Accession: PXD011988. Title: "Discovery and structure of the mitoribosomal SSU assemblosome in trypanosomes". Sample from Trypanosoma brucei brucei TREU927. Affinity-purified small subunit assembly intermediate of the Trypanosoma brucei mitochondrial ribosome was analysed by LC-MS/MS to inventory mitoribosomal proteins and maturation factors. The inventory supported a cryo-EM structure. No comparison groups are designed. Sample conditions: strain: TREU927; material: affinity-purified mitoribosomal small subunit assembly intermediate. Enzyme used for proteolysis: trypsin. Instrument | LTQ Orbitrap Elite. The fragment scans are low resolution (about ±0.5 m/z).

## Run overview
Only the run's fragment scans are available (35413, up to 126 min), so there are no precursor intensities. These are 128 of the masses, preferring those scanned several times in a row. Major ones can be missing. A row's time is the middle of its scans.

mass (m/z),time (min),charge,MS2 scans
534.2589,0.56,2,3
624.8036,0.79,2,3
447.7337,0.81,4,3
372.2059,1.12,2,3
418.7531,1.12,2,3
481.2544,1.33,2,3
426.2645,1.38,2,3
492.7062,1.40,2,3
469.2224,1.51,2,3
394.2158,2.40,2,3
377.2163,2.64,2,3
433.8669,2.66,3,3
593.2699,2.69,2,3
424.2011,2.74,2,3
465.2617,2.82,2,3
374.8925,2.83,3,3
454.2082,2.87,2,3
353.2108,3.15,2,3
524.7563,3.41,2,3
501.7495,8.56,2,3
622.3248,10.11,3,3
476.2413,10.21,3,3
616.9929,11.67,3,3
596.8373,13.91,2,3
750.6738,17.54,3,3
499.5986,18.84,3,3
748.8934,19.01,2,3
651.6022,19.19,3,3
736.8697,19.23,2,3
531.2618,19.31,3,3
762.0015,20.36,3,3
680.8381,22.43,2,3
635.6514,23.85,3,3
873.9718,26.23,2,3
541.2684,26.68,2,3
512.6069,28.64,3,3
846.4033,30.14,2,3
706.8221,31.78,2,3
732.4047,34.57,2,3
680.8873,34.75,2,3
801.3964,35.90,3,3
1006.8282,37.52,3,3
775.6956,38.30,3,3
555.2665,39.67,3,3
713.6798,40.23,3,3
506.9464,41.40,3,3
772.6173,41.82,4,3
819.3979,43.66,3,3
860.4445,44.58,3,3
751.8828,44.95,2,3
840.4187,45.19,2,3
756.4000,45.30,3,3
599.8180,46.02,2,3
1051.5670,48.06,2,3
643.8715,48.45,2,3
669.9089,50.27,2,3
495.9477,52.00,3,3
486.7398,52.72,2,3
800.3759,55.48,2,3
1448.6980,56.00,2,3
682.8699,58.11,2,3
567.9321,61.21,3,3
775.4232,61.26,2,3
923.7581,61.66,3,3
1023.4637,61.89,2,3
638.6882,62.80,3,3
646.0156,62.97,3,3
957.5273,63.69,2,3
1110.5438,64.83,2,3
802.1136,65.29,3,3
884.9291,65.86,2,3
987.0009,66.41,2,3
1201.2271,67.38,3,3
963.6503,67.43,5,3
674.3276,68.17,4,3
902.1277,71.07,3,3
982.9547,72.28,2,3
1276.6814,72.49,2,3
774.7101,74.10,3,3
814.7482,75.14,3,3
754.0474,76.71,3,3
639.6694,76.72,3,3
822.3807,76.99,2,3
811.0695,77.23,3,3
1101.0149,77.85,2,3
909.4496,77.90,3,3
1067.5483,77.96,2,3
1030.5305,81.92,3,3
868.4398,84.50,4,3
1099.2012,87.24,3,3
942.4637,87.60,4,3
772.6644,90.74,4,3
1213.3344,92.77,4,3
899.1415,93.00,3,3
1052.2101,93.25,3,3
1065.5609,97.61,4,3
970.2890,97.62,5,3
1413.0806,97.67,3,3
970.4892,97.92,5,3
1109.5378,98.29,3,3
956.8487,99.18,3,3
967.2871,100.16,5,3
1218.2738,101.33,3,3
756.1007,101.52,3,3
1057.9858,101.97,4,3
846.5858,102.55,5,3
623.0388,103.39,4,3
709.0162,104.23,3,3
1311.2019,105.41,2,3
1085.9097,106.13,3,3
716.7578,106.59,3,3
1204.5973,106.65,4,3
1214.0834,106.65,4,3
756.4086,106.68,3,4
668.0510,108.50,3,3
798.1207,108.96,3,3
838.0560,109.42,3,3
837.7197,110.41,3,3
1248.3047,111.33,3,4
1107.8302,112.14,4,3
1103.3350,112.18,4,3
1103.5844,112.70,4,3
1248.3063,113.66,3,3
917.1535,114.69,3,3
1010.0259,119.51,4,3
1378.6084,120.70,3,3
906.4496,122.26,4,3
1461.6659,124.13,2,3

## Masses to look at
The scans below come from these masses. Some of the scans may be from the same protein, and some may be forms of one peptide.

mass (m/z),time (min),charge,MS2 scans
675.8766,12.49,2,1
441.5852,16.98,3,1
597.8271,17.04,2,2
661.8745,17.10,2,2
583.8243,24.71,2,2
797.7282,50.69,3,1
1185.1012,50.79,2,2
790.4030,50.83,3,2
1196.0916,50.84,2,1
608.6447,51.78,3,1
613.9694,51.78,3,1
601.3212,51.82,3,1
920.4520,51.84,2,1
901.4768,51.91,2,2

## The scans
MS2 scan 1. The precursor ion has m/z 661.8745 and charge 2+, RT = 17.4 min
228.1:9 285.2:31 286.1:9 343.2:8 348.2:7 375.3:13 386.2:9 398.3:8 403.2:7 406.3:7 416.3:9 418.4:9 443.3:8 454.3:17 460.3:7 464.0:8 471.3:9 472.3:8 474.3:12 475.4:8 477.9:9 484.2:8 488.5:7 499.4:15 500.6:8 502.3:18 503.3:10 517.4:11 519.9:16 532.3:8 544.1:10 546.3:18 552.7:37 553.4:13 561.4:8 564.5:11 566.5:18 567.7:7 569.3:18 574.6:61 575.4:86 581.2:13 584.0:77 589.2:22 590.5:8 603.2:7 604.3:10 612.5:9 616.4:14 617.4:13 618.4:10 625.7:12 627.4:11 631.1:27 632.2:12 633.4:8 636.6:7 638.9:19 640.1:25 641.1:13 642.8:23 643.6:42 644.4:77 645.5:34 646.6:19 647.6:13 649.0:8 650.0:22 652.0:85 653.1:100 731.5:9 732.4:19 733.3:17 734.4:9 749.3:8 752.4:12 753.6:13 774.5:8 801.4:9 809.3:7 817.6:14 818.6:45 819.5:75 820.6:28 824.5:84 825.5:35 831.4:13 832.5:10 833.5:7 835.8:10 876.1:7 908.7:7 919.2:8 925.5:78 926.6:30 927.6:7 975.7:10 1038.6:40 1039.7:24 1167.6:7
First choice: GVQLTYSGTIKR
Estimated probability: 99%
What each peak is: 285.2 is b3, 416.3 is y3, 471.3 is a5, 499.4 is b5 or y4-H2O, 517.4 is y4, 519.9 is y9²⁺, 584.0 is y10²⁺, 644.4 is y6-NH3 or b6-H2O, 653.1 is prec-H2O²⁺, 731.5 is b7-H2O, 732.4 is b7-NH3, 749.3 is b7, 824.5 is y7, 825.5 is y7 13C, 925.5 is y8, 926.6 is y8 13C, 1038.6 is y9, 1039.7 is y9 13C

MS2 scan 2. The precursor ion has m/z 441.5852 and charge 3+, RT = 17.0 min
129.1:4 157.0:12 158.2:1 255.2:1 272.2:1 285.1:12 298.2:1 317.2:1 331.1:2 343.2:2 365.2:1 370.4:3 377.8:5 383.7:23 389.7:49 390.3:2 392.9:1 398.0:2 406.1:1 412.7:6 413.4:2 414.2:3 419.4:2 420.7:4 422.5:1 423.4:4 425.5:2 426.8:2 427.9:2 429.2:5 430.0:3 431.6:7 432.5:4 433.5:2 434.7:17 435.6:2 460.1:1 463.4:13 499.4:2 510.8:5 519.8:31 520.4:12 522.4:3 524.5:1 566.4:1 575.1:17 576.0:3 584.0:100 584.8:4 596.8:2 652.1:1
The same neutral mass as scan 1, in a different charge state and at about the same time. The peaks in common include that scan's b3, y9²⁺ and y10²⁺.
First choice: GVQLTYSGTIKR
Estimated probability: 99%
What each peak is: 129.1 is a2, 157.0 is b2, 285.1 is b3, 331.1 is y6²⁺, 389.7 is y10³⁺, 412.7 is y7²⁺, 463.4 is y8²⁺, 519.8 is y9²⁺, 575.1 is b11²⁺ or y10-H2O²⁺, 584.0 is y10²⁺

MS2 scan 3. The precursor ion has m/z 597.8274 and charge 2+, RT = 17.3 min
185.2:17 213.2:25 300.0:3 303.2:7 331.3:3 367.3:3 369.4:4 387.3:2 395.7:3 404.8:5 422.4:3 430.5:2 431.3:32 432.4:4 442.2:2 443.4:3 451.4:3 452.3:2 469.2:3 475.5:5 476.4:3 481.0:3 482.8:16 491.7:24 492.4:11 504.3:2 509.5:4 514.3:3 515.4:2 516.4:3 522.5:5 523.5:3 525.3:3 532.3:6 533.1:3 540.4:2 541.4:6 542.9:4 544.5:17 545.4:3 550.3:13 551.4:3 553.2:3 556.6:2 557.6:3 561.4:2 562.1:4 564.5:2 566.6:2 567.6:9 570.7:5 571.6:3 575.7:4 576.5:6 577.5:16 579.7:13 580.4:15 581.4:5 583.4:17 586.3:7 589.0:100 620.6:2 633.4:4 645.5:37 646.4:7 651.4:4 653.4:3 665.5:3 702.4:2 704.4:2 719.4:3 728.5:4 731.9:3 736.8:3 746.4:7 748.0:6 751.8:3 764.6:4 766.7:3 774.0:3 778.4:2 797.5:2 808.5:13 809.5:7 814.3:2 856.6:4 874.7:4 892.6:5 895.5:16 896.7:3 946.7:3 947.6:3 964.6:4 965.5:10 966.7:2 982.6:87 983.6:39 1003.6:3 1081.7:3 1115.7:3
First choice: IVSSYTLQQR
Estimated probability: 99%
What each peak is: 185.2 is a2, 213.2 is b2, 303.2 is y2, 369.4 is b4-H2O, 387.3 is b4, 431.3 is y3, 432.4 is y3 13C, 482.8 is y8-H2O²⁺, 491.7 is y8²⁺, 544.5 is y4, 545.4 is y4 13C, 550.3 is b5, 551.4 is b5 13C, 589.0 is prec-H2O²⁺, 633.4 is b6-H2O, 645.5 is y5, 646.4 is y5 13C, 651.4 is b6, 764.6 is b7, 808.5 is y6, 809.5 is y6 13C, 892.6 is b8, 895.5 is y7, 896.7 is y7 13C, 964.6 is y8-H2O, 965.5 is y8-NH3, 966.7 is y8-NH3 13C, 982.6 is y8, 983.6 is y8 13C, 1003.6 is b9-NH3, 1081.7 is y9

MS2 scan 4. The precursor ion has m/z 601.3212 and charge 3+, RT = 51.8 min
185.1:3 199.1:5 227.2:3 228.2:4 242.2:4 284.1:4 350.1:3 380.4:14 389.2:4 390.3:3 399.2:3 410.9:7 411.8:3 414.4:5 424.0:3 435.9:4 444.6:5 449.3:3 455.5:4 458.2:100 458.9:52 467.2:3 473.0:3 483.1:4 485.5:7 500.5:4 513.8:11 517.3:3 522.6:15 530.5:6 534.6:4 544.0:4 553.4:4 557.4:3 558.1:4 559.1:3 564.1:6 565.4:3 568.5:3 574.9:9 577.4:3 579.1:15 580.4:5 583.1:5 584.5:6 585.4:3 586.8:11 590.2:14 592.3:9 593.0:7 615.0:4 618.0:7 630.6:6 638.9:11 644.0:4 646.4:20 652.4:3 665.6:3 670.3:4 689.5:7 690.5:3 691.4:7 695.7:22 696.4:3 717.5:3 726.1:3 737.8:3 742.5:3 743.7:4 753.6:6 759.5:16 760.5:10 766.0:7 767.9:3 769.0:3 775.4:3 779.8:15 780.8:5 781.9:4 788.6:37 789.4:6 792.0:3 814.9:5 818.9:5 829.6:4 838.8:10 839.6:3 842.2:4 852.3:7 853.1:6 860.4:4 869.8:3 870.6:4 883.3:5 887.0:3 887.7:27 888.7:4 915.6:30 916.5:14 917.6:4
First choice: IQEQFLQPEGFAPIGK
Estimated probability: 99%
What each peak is: 242.2 is b2, 380.4 is b6²⁺, 414.4 is y4, 458.2 is y9²⁺, 522.6 is y10²⁺, 579.1 is y11²⁺, 646.4 is b5, 689.5 is y7, 690.5 is y7 13C, 759.5 is b6, 760.5 is b6 13C, 915.6 is y9, 916.5 is y9 13C

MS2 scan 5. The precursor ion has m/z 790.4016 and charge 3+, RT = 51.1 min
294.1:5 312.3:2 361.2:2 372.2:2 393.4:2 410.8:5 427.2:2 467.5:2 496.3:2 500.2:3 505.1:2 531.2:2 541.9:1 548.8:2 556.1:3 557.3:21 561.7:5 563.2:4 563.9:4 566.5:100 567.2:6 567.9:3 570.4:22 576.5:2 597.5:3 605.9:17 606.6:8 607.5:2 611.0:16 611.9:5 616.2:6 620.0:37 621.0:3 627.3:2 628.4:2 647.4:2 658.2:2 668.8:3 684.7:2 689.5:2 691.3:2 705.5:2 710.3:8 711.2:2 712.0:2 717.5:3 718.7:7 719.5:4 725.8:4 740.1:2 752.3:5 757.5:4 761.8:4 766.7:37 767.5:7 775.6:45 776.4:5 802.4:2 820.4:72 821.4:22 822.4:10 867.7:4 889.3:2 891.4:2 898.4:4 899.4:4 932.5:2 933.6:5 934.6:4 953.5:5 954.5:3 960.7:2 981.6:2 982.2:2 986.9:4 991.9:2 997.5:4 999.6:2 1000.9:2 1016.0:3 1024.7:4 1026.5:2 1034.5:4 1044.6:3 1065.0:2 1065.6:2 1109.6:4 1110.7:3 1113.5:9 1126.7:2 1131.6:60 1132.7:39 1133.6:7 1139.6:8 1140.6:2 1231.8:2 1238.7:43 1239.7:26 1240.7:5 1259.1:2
First choice: LQVNHPYTWVPTLPESC[Carbamidomethyl]LSK
Estimated probability: 99%
What each peak is: 557.3 is y10-H2O²⁺, 566.5 is y10²⁺, 570.4 is b9²⁺, 611.0 is b10-H2O²⁺, 620.0 is b10²⁺, 689.5 is b6, 766.7 is b13-H2O²⁺, 775.6 is b13²⁺, 802.4 is y7-H2O, 820.4 is y7, 821.4 is y7 13C, 953.5 is b8, 954.5 is b8 13C, 1034.5 is y9, 1113.5 is y10-H2O, 1131.6 is y10, 1132.7 is y10 13C, 1139.6 is b9, 1140.6 is b9 13C, 1238.7 is b10, 1239.7 is b10 13C

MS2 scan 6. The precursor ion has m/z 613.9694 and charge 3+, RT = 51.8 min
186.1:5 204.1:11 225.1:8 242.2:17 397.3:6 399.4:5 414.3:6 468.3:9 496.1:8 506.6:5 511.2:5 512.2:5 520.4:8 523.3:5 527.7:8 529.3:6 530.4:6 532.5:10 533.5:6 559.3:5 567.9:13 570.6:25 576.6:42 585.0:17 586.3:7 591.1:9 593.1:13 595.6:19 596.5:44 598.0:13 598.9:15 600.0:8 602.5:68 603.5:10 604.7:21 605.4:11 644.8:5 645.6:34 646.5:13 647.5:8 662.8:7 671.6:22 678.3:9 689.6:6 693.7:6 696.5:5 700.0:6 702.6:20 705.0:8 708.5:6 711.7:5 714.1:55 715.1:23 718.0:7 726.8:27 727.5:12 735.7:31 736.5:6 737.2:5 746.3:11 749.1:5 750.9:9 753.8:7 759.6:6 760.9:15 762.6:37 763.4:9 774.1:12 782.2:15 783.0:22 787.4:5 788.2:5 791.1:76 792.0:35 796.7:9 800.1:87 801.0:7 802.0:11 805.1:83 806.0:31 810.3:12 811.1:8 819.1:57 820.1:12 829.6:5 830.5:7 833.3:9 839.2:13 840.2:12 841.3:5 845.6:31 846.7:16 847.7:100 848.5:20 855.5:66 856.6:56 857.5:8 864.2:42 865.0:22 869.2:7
Compared with scan 4, the neutral mass is about 37.94 Da heavier. Shared peaks include that scan's b2 and y4. Moved by the same mass, divided by the ion's charge: that scan's y11²⁺ to 598.0.
First choice: IQEQFLQPEGFAPIGK, carrying a calcium ion in place of two protons (+37.947 Da) at an undetermined site
Estimated probability: 90%
What each peak is: 204.1 is y2, 225.1 is b2-NH3, 242.2 is b2, 397.3 is y4-NH3, 414.3 is y4, 468.3 is y5-NH3 or y9-H2O²⁺, 576.6 is b9²⁺, 598.0 is y11²⁺, 604.7 is b10²⁺, 671.6 is y12²⁺, 678.3 is b11²⁺, 705.0 is b12-H2O²⁺, 714.1 is b12²⁺, 735.7 is y13²⁺, 762.6 is b13²⁺, 800.1 is y14²⁺, 819.1 is b14²⁺, 847.7 is b15²⁺, 864.2 is y15²⁺

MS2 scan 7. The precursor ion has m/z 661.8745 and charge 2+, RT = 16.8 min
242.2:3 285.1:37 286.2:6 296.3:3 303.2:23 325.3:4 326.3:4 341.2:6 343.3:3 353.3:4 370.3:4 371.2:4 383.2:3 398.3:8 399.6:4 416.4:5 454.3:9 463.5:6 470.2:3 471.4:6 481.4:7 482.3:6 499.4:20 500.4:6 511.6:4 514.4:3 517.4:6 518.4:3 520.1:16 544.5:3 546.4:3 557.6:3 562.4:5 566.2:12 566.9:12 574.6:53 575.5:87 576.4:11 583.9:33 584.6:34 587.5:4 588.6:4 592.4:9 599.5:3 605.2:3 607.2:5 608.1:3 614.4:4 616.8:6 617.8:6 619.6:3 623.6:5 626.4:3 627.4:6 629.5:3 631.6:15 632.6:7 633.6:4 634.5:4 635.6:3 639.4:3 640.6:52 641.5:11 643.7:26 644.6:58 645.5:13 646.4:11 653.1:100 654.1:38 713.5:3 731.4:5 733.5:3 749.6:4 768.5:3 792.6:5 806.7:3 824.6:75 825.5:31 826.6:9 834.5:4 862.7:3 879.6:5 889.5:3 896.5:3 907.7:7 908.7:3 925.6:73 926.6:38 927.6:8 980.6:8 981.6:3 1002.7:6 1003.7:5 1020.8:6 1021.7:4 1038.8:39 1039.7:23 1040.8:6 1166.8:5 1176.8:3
The same precursor as scan 1. Recurring here: that scan's b7, y3, y4, y7, y8, y9, y9²⁺ and y10²⁺.
First choice: GVQLTYSGTIKR
Estimated probability: 99%
What each peak is: 285.1 is b3, 303.2 is y2, 370.3 is a4, 416.4 is y3, 471.4 is a5, 481.4 is b5-H2O, 499.4 is b5, 517.4 is y4, 520.1 is y9²⁺, 574.6 is y5, 583.9 is y10²⁺, 653.1 is prec-H2O²⁺, 731.4 is b7-H2O, 749.6 is b7, 824.6 is y7, 825.5 is y7 13C, 889.5 is b9-H2O, 925.6 is y8, 926.6 is y8 13C, 1002.7 is b10-H2O, 1038.8 is y9, 1039.7 is y9 13C, 1166.8 is y10

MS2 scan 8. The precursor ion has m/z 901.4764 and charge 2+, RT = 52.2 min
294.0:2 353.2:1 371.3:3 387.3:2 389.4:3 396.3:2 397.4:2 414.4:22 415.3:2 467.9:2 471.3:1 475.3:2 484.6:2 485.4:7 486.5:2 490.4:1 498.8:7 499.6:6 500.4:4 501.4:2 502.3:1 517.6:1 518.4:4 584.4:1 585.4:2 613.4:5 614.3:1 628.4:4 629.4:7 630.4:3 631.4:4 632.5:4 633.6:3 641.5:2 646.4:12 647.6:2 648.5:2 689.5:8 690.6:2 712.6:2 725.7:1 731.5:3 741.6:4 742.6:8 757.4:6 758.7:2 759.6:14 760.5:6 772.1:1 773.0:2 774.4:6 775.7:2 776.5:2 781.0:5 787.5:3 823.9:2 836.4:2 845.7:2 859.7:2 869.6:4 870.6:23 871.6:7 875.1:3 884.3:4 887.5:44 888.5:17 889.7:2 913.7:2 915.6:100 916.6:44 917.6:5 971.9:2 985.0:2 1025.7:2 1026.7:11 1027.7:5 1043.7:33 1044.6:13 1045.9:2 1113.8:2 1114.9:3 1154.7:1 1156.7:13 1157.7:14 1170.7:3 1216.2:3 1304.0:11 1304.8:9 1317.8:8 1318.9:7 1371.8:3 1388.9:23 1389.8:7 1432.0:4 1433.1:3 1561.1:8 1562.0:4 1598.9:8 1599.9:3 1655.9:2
Same neutral mass as scan 4, in a different charge state and at about the same time. Recurring here: that scan's b5, b6, y4, y7 and y9.
First choice: IQEQFLQPEGFAPIGK
Estimated probability: 99%
What each peak is: 371.3 is b3, 396.3 is y4-H2O, 414.4 is y4, 415.3 is y4 13C, 485.4 is y5, 486.5 is y5 13C, 628.4 is b5-H2O, 629.4 is b5-NH3, 630.4 is b5-NH3 13C, 646.4 is b5, 647.6 is b5 13C, 689.5 is y7, 690.6 is y7 13C, 731.5 is a6, 741.6 is b6-H2O, 742.6 is b6-NH3, 759.6 is b6, 760.5 is b6 13C, 781.0 is y14²⁺, 869.6 is b7-H2O, 870.6 is b7-NH3, 871.6 is b7-NH3 13C, 887.5 is b7, 888.5 is b7 13C, 915.6 is y9, 916.6 is y9 13C, 1025.7 is y10-H2O, 1026.7 is y10-NH3, 1027.7 is y10-NH3 13C, 1043.7 is y10, 1044.6 is y10 13C, 1156.7 is y11, 1170.7 is b10, 1304.0 is y12, 1304.8 is y12 13C, 1317.8 is b11, 1318.9 is b11 13C, 1371.8 is b12-NH3, 1388.9 is b12, 1389.8 is b12 13C, 1432.0 is y13, 1433.1 is y13 13C, 1598.9 is b14, 1599.9 is b14 13C, 1655.9 is b15

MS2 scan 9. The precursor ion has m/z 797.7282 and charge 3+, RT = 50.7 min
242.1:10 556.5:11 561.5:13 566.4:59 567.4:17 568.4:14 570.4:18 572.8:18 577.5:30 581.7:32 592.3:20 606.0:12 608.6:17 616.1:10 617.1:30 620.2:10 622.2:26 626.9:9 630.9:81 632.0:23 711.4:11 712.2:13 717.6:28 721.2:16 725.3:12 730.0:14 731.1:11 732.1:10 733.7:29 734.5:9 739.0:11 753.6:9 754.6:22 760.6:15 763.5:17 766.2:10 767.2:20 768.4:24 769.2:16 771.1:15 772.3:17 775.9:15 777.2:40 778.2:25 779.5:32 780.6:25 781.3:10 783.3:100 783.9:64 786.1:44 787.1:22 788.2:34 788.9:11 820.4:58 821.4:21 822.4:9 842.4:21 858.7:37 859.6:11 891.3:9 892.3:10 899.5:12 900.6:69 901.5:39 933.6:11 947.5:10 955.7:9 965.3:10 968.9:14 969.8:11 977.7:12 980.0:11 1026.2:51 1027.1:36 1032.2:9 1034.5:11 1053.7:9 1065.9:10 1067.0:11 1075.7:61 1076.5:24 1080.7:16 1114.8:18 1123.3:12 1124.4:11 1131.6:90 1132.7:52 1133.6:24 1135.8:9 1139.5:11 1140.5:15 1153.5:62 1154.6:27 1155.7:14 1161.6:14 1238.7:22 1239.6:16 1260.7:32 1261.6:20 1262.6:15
First choice: none found

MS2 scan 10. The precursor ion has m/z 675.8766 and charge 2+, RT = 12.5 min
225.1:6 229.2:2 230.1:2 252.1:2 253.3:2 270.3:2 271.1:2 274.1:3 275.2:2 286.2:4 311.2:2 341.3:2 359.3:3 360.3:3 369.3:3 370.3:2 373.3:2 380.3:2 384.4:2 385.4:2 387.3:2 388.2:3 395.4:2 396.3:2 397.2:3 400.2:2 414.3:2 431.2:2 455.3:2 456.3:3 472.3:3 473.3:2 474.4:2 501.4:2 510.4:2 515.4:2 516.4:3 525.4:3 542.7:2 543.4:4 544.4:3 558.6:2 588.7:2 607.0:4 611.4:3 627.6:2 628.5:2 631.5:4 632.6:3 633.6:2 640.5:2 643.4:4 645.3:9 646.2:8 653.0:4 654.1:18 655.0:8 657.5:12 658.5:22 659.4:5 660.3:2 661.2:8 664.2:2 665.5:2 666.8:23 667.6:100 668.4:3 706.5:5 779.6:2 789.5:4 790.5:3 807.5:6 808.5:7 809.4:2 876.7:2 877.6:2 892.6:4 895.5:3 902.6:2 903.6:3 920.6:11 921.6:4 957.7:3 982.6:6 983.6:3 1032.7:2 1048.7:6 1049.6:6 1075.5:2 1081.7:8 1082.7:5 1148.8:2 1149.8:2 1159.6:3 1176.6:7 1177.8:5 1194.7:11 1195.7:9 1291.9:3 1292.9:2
Relative to scan 3, this peptide measures about 156.10 Da heavier. Recurring here: scan 3's y4, y5, y6, y7, y8 and y9. Moved by the same mass: scan 3's b2 to 369.3 (b3 here), b4 to 543.4 (b5 here), b5 to 706.5 (b6 here), b6 to 807.5 (b7 here), b7 to 920.6 (b8 here).
First choice: RIVSSYTLQQR
Estimated probability: 99%
What each peak is: 341.3 is a3, 369.3 is b3, 456.3 is b4, 525.4 is b5-H2O, 543.4 is b5, 544.4 is y4, 645.3 is y5, 666.8 is prec-H2O²⁺, 706.5 is b6, 789.5 is b7-H2O, 807.5 is b7, 808.5 is y6, 809.4 is y6 13C, 892.6 is a8, 895.5 is y7, 903.6 is b8-NH3, 920.6 is b8, 921.6 is b8 13C, 982.6 is y8, 983.6 is y8 13C, 1048.7 is b9, 1081.7 is y9, 1082.7 is y9 13C, 1159.6 is b10-NH3, 1194.7 is y10, 1195.7 is y10 13C

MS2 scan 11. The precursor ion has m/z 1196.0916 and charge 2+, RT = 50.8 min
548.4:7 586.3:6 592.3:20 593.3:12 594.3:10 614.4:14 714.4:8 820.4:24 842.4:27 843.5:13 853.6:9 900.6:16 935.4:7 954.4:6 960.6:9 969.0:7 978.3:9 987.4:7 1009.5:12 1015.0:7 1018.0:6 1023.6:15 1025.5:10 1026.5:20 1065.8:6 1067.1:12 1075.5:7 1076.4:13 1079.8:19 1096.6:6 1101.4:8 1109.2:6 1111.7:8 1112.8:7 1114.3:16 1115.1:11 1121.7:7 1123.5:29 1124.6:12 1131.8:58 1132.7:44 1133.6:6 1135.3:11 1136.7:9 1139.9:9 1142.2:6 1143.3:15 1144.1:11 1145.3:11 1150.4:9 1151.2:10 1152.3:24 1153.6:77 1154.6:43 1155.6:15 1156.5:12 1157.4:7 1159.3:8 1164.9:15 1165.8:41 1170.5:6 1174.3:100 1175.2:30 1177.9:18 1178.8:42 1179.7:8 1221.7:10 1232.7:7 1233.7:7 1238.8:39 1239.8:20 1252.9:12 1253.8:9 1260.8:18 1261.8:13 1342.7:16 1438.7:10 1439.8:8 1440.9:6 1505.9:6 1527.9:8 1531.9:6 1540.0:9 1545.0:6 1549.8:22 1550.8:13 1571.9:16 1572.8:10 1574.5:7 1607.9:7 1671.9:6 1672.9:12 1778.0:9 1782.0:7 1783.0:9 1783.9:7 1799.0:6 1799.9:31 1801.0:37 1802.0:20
Against scan 5, this peptide measures about 21.99 Da heavier. The peaks in common include that scan's b10. Shifted by that mass: that scan's y7 to 842.4, y10 to 1153.6.
First choice: LQVNHPYTWVPTLPESC[Carbamidomethyl]LSK, carrying a sodium ion in place of a proton (+21.982 Da) at an undetermined site
Estimated probability: 90%
What each peak is: 592.3 is b5, 842.4 is y7, 843.5 is y7 13C, 900.6 is y15²⁺, 935.4 is b8-H2O, 969.0 is y16²⁺, 1075.5 is y18²⁺, 1111.7 is a9, 1121.7 is b9-H2O, 1139.9 is y19²⁺, 1153.6 is y10, 1154.6 is y10 13C, 1238.8 is b10, 1239.8 is b10 13C, 1438.7 is y12, 1439.8 is y12 13C, 1531.9 is b13-H2O, 1549.8 is b13, 1550.8 is b13 13C, 1782.0 is y15-H2O, 1799.9 is y15, 1801.0 is y15 13C

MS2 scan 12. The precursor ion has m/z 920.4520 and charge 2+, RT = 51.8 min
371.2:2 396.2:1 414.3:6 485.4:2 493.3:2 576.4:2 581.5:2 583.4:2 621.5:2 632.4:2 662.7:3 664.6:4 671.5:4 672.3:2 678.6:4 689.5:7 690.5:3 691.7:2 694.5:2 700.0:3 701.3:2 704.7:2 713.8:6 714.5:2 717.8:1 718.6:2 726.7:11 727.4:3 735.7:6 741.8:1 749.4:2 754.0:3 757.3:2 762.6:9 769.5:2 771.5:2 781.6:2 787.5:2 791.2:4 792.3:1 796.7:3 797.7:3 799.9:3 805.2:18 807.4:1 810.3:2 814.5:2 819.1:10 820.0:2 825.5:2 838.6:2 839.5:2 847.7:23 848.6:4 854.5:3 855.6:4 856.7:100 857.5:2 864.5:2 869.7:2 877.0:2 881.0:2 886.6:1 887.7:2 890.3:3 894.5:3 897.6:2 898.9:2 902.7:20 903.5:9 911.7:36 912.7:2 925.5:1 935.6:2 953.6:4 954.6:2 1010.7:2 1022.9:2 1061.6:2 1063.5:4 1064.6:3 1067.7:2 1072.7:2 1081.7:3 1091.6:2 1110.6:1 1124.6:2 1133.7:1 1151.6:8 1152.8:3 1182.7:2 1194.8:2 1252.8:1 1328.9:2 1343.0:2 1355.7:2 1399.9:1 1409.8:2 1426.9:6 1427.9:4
Relative to scan 4, the neutral mass is about 37.95 Da heavier. Shared peaks include that scan's y4 and y7. Shifted by that mass: scan 4's y9 to 953.6.
First choice: IQEQFLQPEGFAPIGK with a calcium ion in place of two protons (+37.947 Da) (unlocalised)
Estimated probability: 90%
What each peak is: 414.3 is y4, 485.4 is y5, 632.4 is y6, 689.5 is y7, 690.5 is y7 13C, 726.7 is y13-H2O²⁺, 838.6 is y8-H2O, 856.7 is y8, 857.5 is y8 13C, 911.7 is prec-H2O²⁺, 935.6 is y9-H2O, 953.6 is y9, 954.6 is y9 13C, 1081.7 is y10, 1151.6 is b9, 1152.8 is b9 13C, 1194.8 is y11, 1426.9 is b12, 1427.9 is b12 13C

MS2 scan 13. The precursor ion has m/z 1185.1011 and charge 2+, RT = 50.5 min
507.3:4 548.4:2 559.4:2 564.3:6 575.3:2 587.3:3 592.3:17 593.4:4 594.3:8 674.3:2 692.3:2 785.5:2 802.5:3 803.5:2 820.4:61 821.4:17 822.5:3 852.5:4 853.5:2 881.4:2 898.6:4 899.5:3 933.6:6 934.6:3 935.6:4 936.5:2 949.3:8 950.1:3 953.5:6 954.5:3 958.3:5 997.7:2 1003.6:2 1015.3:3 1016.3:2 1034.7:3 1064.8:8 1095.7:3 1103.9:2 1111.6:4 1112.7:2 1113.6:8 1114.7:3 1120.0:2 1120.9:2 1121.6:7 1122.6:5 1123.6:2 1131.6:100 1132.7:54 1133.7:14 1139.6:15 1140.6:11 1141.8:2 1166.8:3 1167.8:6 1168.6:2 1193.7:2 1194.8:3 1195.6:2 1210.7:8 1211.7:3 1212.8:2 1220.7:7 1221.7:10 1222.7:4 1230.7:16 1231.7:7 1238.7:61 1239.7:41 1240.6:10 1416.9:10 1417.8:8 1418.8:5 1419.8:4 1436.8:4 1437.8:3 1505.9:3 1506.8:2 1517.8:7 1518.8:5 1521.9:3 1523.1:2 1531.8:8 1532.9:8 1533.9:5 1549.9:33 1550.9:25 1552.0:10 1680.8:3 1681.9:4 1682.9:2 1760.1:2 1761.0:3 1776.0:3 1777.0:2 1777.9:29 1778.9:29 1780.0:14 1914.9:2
The same neutral mass as scan 5, at another charge. Recurring here: scan 5's b8, b9, b10, y7, y9 and y10.
First choice: LQVNHPYTWVPTLPESC[Carbamidomethyl]LSK
Estimated probability: 99%
What each peak is: 507.3 is y4, 564.3 is a5, 575.3 is b5-NH3, 592.3 is b5, 593.4 is b5 13C, 594.3 is y5, 802.5 is y7-H2O, 820.4 is y7, 821.4 is y7 13C, 852.5 is b7, 853.5 is b7 13C, 933.6 is y8, 934.6 is y8 13C, 935.6 is b8-H2O, 953.5 is b8, 954.5 is b8 13C, 1034.7 is y9, 1111.6 is a9, 1113.6 is y10-H2O, 1121.6 is b9-H2O, 1131.6 is y10, 1132.7 is y10 13C, 1139.6 is b9, 1140.6 is b9 13C, 1210.7 is a10, 1220.7 is b10-H2O, 1221.7 is b10-NH3, 1222.7 is b10-NH3 13C, 1230.7 is y11, 1231.7 is y11 13C, 1238.7 is b10, 1239.7 is b10 13C, 1416.9 is y12, 1417.8 is y12 13C, 1436.8 is b12, 1437.8 is b12 13C, 1517.8 is y13, 1518.8 is y13 13C, 1531.8 is b13-H2O, 1532.9 is b13-NH3, 1533.9 is b13-NH3 13C, 1549.9 is b13, 1550.9 is b13 13C, 1680.8 is y14, 1761.0 is y15-NH3, 1776.0 is b15, 1777.0 is b15 13C, 1777.9 is y15, 1778.9 is y15 13C

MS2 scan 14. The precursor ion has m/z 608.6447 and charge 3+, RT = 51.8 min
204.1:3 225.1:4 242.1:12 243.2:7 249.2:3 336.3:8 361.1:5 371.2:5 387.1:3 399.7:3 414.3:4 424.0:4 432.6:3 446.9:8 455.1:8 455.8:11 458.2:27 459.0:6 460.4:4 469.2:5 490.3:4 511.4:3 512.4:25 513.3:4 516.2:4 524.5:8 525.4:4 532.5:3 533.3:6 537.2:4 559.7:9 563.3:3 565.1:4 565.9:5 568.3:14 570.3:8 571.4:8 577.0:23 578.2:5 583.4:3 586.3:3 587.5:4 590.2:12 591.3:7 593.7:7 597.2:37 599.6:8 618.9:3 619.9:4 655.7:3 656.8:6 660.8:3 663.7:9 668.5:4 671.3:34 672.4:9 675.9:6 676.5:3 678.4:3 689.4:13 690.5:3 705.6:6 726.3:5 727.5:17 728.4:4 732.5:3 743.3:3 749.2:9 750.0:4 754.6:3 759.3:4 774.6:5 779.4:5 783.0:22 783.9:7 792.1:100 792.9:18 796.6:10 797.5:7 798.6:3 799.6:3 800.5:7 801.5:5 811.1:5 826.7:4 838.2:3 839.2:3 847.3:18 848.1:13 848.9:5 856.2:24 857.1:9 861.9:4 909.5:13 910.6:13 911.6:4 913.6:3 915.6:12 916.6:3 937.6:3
Relative to scan 4, this peptide measures about 21.97 Da heavier. The peaks in common include scan 4's b2, b6, y4 and y7. Moved by the same mass, divided by the ion's charge: scan 4's y9 to 937.6, y11²⁺ to 590.2.
First choice: IQEQFLQPEGFAPIGK with a sodium ion in place of a proton (+21.982 Da) (unlocalised)
Estimated probability: 90%
What each peak is: 204.1 is y2, 242.1 is b2, 371.2 is b3, 414.3 is y4, 568.3 is b9²⁺, 590.2 is y11²⁺, 597.2 is b10²⁺, 663.7 is y12²⁺, 671.3 is y7-H2O, 672.4 is y7-H2O 13C, 689.4 is y7, 690.5 is y7 13C, 727.5 is y13²⁺, 759.3 is b6, 783.0 is y14-H2O²⁺, 792.1 is y14²⁺, 856.2 is y15²⁺, 937.6 is y9

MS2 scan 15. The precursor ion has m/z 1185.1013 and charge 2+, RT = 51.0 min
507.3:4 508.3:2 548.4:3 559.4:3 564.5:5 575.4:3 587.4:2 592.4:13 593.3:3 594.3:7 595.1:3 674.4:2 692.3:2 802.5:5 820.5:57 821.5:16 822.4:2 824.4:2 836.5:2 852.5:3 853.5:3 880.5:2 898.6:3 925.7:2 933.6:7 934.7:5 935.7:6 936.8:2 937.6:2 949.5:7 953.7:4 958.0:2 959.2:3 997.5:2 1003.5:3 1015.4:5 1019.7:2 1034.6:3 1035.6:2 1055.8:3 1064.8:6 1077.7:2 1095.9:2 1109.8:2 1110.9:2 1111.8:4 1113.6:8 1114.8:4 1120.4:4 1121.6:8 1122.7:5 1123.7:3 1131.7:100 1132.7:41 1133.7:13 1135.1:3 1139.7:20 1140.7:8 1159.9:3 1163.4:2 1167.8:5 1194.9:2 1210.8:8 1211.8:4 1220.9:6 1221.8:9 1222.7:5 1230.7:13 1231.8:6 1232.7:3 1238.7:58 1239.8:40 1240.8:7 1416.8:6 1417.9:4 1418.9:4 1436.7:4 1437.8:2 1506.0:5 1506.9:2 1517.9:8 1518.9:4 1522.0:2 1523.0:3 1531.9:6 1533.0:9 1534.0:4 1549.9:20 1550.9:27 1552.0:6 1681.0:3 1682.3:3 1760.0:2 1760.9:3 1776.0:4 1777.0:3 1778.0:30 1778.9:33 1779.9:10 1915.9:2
The same precursor as scan 13 and at about the same time. The peaks in common include scan 13's y8, y9, y10, y11, y12, y13, y14 and y15.
First choice: LQVNHPYTWVPTLPESC[Carbamidomethyl]LSK
Estimated probability: 99%
What each peak is: 507.3 is y4, 564.5 is a5, 575.4 is b5-NH3, 592.4 is b5, 593.3 is b5 13C, 594.3 is y5, 802.5 is y7-H2O, 820.5 is y7, 821.5 is y7 13C, 824.4 is a7, 852.5 is b7, 933.6 is y8, 934.7 is y8 13C, 953.7 is b8, 1034.6 is y9, 1035.6 is y9 13C, 1113.6 is y10-H2O, 1114.8 is y10-H2O 13C, 1121.6 is b9-H2O, 1131.7 is y10, 1132.7 is y10 13C, 1139.7 is b9, 1140.7 is b9 13C, 1221.8 is b10-NH3, 1222.7 is b10-NH3 13C, 1230.7 is y11, 1231.8 is y11 13C, 1238.7 is b10, 1239.8 is b10 13C, 1416.8 is y12, 1417.9 is y12 13C, 1436.7 is b12, 1437.8 is b12 13C, 1517.9 is y13, 1518.9 is y13 13C, 1522.0 is a13, 1531.9 is b13-H2O, 1533.0 is b13-NH3, 1534.0 is b13-NH3 13C, 1549.9 is b13, 1681.0 is y14, 1760.0 is y15-H2O, 1760.9 is y15-NH3, 1776.0 is b15, 1777.0 is b15 13C, 1778.0 is y15, 1778.9 is y15 13C

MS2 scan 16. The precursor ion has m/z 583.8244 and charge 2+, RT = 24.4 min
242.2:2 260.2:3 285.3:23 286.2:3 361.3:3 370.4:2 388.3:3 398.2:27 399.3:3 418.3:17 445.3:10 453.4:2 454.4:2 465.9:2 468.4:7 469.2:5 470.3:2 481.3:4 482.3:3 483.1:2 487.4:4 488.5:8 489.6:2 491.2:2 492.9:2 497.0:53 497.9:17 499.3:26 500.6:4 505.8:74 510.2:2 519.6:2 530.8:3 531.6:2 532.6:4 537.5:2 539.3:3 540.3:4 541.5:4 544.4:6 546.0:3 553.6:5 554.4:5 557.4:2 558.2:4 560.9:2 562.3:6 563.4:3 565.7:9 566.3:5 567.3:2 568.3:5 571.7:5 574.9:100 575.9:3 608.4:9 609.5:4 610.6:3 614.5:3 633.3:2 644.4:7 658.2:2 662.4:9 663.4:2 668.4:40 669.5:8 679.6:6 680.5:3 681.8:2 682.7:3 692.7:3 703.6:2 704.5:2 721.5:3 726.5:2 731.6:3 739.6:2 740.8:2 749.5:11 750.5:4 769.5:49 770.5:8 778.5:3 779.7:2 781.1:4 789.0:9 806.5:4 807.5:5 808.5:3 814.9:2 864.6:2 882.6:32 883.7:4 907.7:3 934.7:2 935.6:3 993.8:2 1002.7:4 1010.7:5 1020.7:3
Against scan 1, the neutral mass is about 156.10 Da lighter. Recurring here: that scan's b3 and b7. Shifted by that mass: scan 1's y3 to 260.2 (y2 here), y4 to 361.3 (y3 here), y7 to 668.4 (y6 here), y8 to 769.5 (y7 here), y9 to 882.6 (y8 here).
First choice: GVQLTYSGTIK
Estimated probability: 99%
What each peak is: 260.2 is y2, 285.3 is b3, 361.3 is y3, 398.2 is b4, 399.3 is b4 13C, 418.3 is y4, 481.3 is b5-H2O, 487.4 is y5-H2O, 497.0 is y9-H2O²⁺, 499.3 is b5, 505.8 is y9²⁺, 574.9 is prec-H2O²⁺, 644.4 is b6-H2O, 662.4 is b6, 663.4 is b6 13C, 668.4 is y6, 669.5 is y6 13C, 721.5 is a7, 749.5 is b7, 750.5 is b7 13C, 769.5 is y7, 770.5 is y7 13C, 806.5 is b8, 864.6 is y8-H2O, 882.6 is y8, 883.7 is y8 13C, 907.7 is b9, 1010.7 is y9, 1020.7 is b10

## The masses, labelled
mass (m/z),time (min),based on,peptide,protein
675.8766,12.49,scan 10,RIVSSYTLQQR,Tb07.22O10.680
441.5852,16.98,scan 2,GVQLTYSGTIKR,Tb07.22O10.680
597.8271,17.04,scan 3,IVSSYTLQQR,Tb07.22O10.680
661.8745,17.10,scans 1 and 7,GVQLTYSGTIKR,Tb07.22O10.680
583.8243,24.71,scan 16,GVQLTYSGTIK,Tb07.22O10.680
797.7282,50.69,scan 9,unlabelled,-
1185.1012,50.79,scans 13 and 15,LQVNHPYTWVPTLPESC[Carbamidomethyl]LSK,Tb07.22O10.680
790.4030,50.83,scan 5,LQVNHPYTWVPTLPESC[Carbamidomethyl]LSK,Tb07.22O10.680
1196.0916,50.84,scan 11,"LQVNHPYTWVPTLPESC[Carbamidomethyl]LSK, carrying a sodium ion in place of a proton (+21.982 Da) at an undetermined site",Tb07.22O10.680
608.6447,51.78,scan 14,IQEQFLQPEGFAPIGK + a sodium ion in place of a proton (+21.982 Da) (site open),Tb07.22O10.680
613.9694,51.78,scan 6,IQEQFLQPEGFAPIGK with a calcium ion in place of two protons (+37.947 Da) (unlocalised),Tb07.22O10.680
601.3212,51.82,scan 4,IQEQFLQPEGFAPIGK,Tb07.22O10.680
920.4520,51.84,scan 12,IQEQFLQPEGFAPIGK with a calcium ion in place of two protons (+37.947 Da) (unlocalised),Tb07.22O10.680
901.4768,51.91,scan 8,IQEQFLQPEGFAPIGK,Tb07.22O10.680

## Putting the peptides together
- Scans 1, 2, 3, 4, 5, 6, 7, 8, 10, 11, 12, 13, 14, 15 and 16: 6 peptides of RESC1/2 CYTH-like domain-containing protein (Tb07.22O10.680, Q57XL7). These scans cover residues 242-300 of its 473 residues.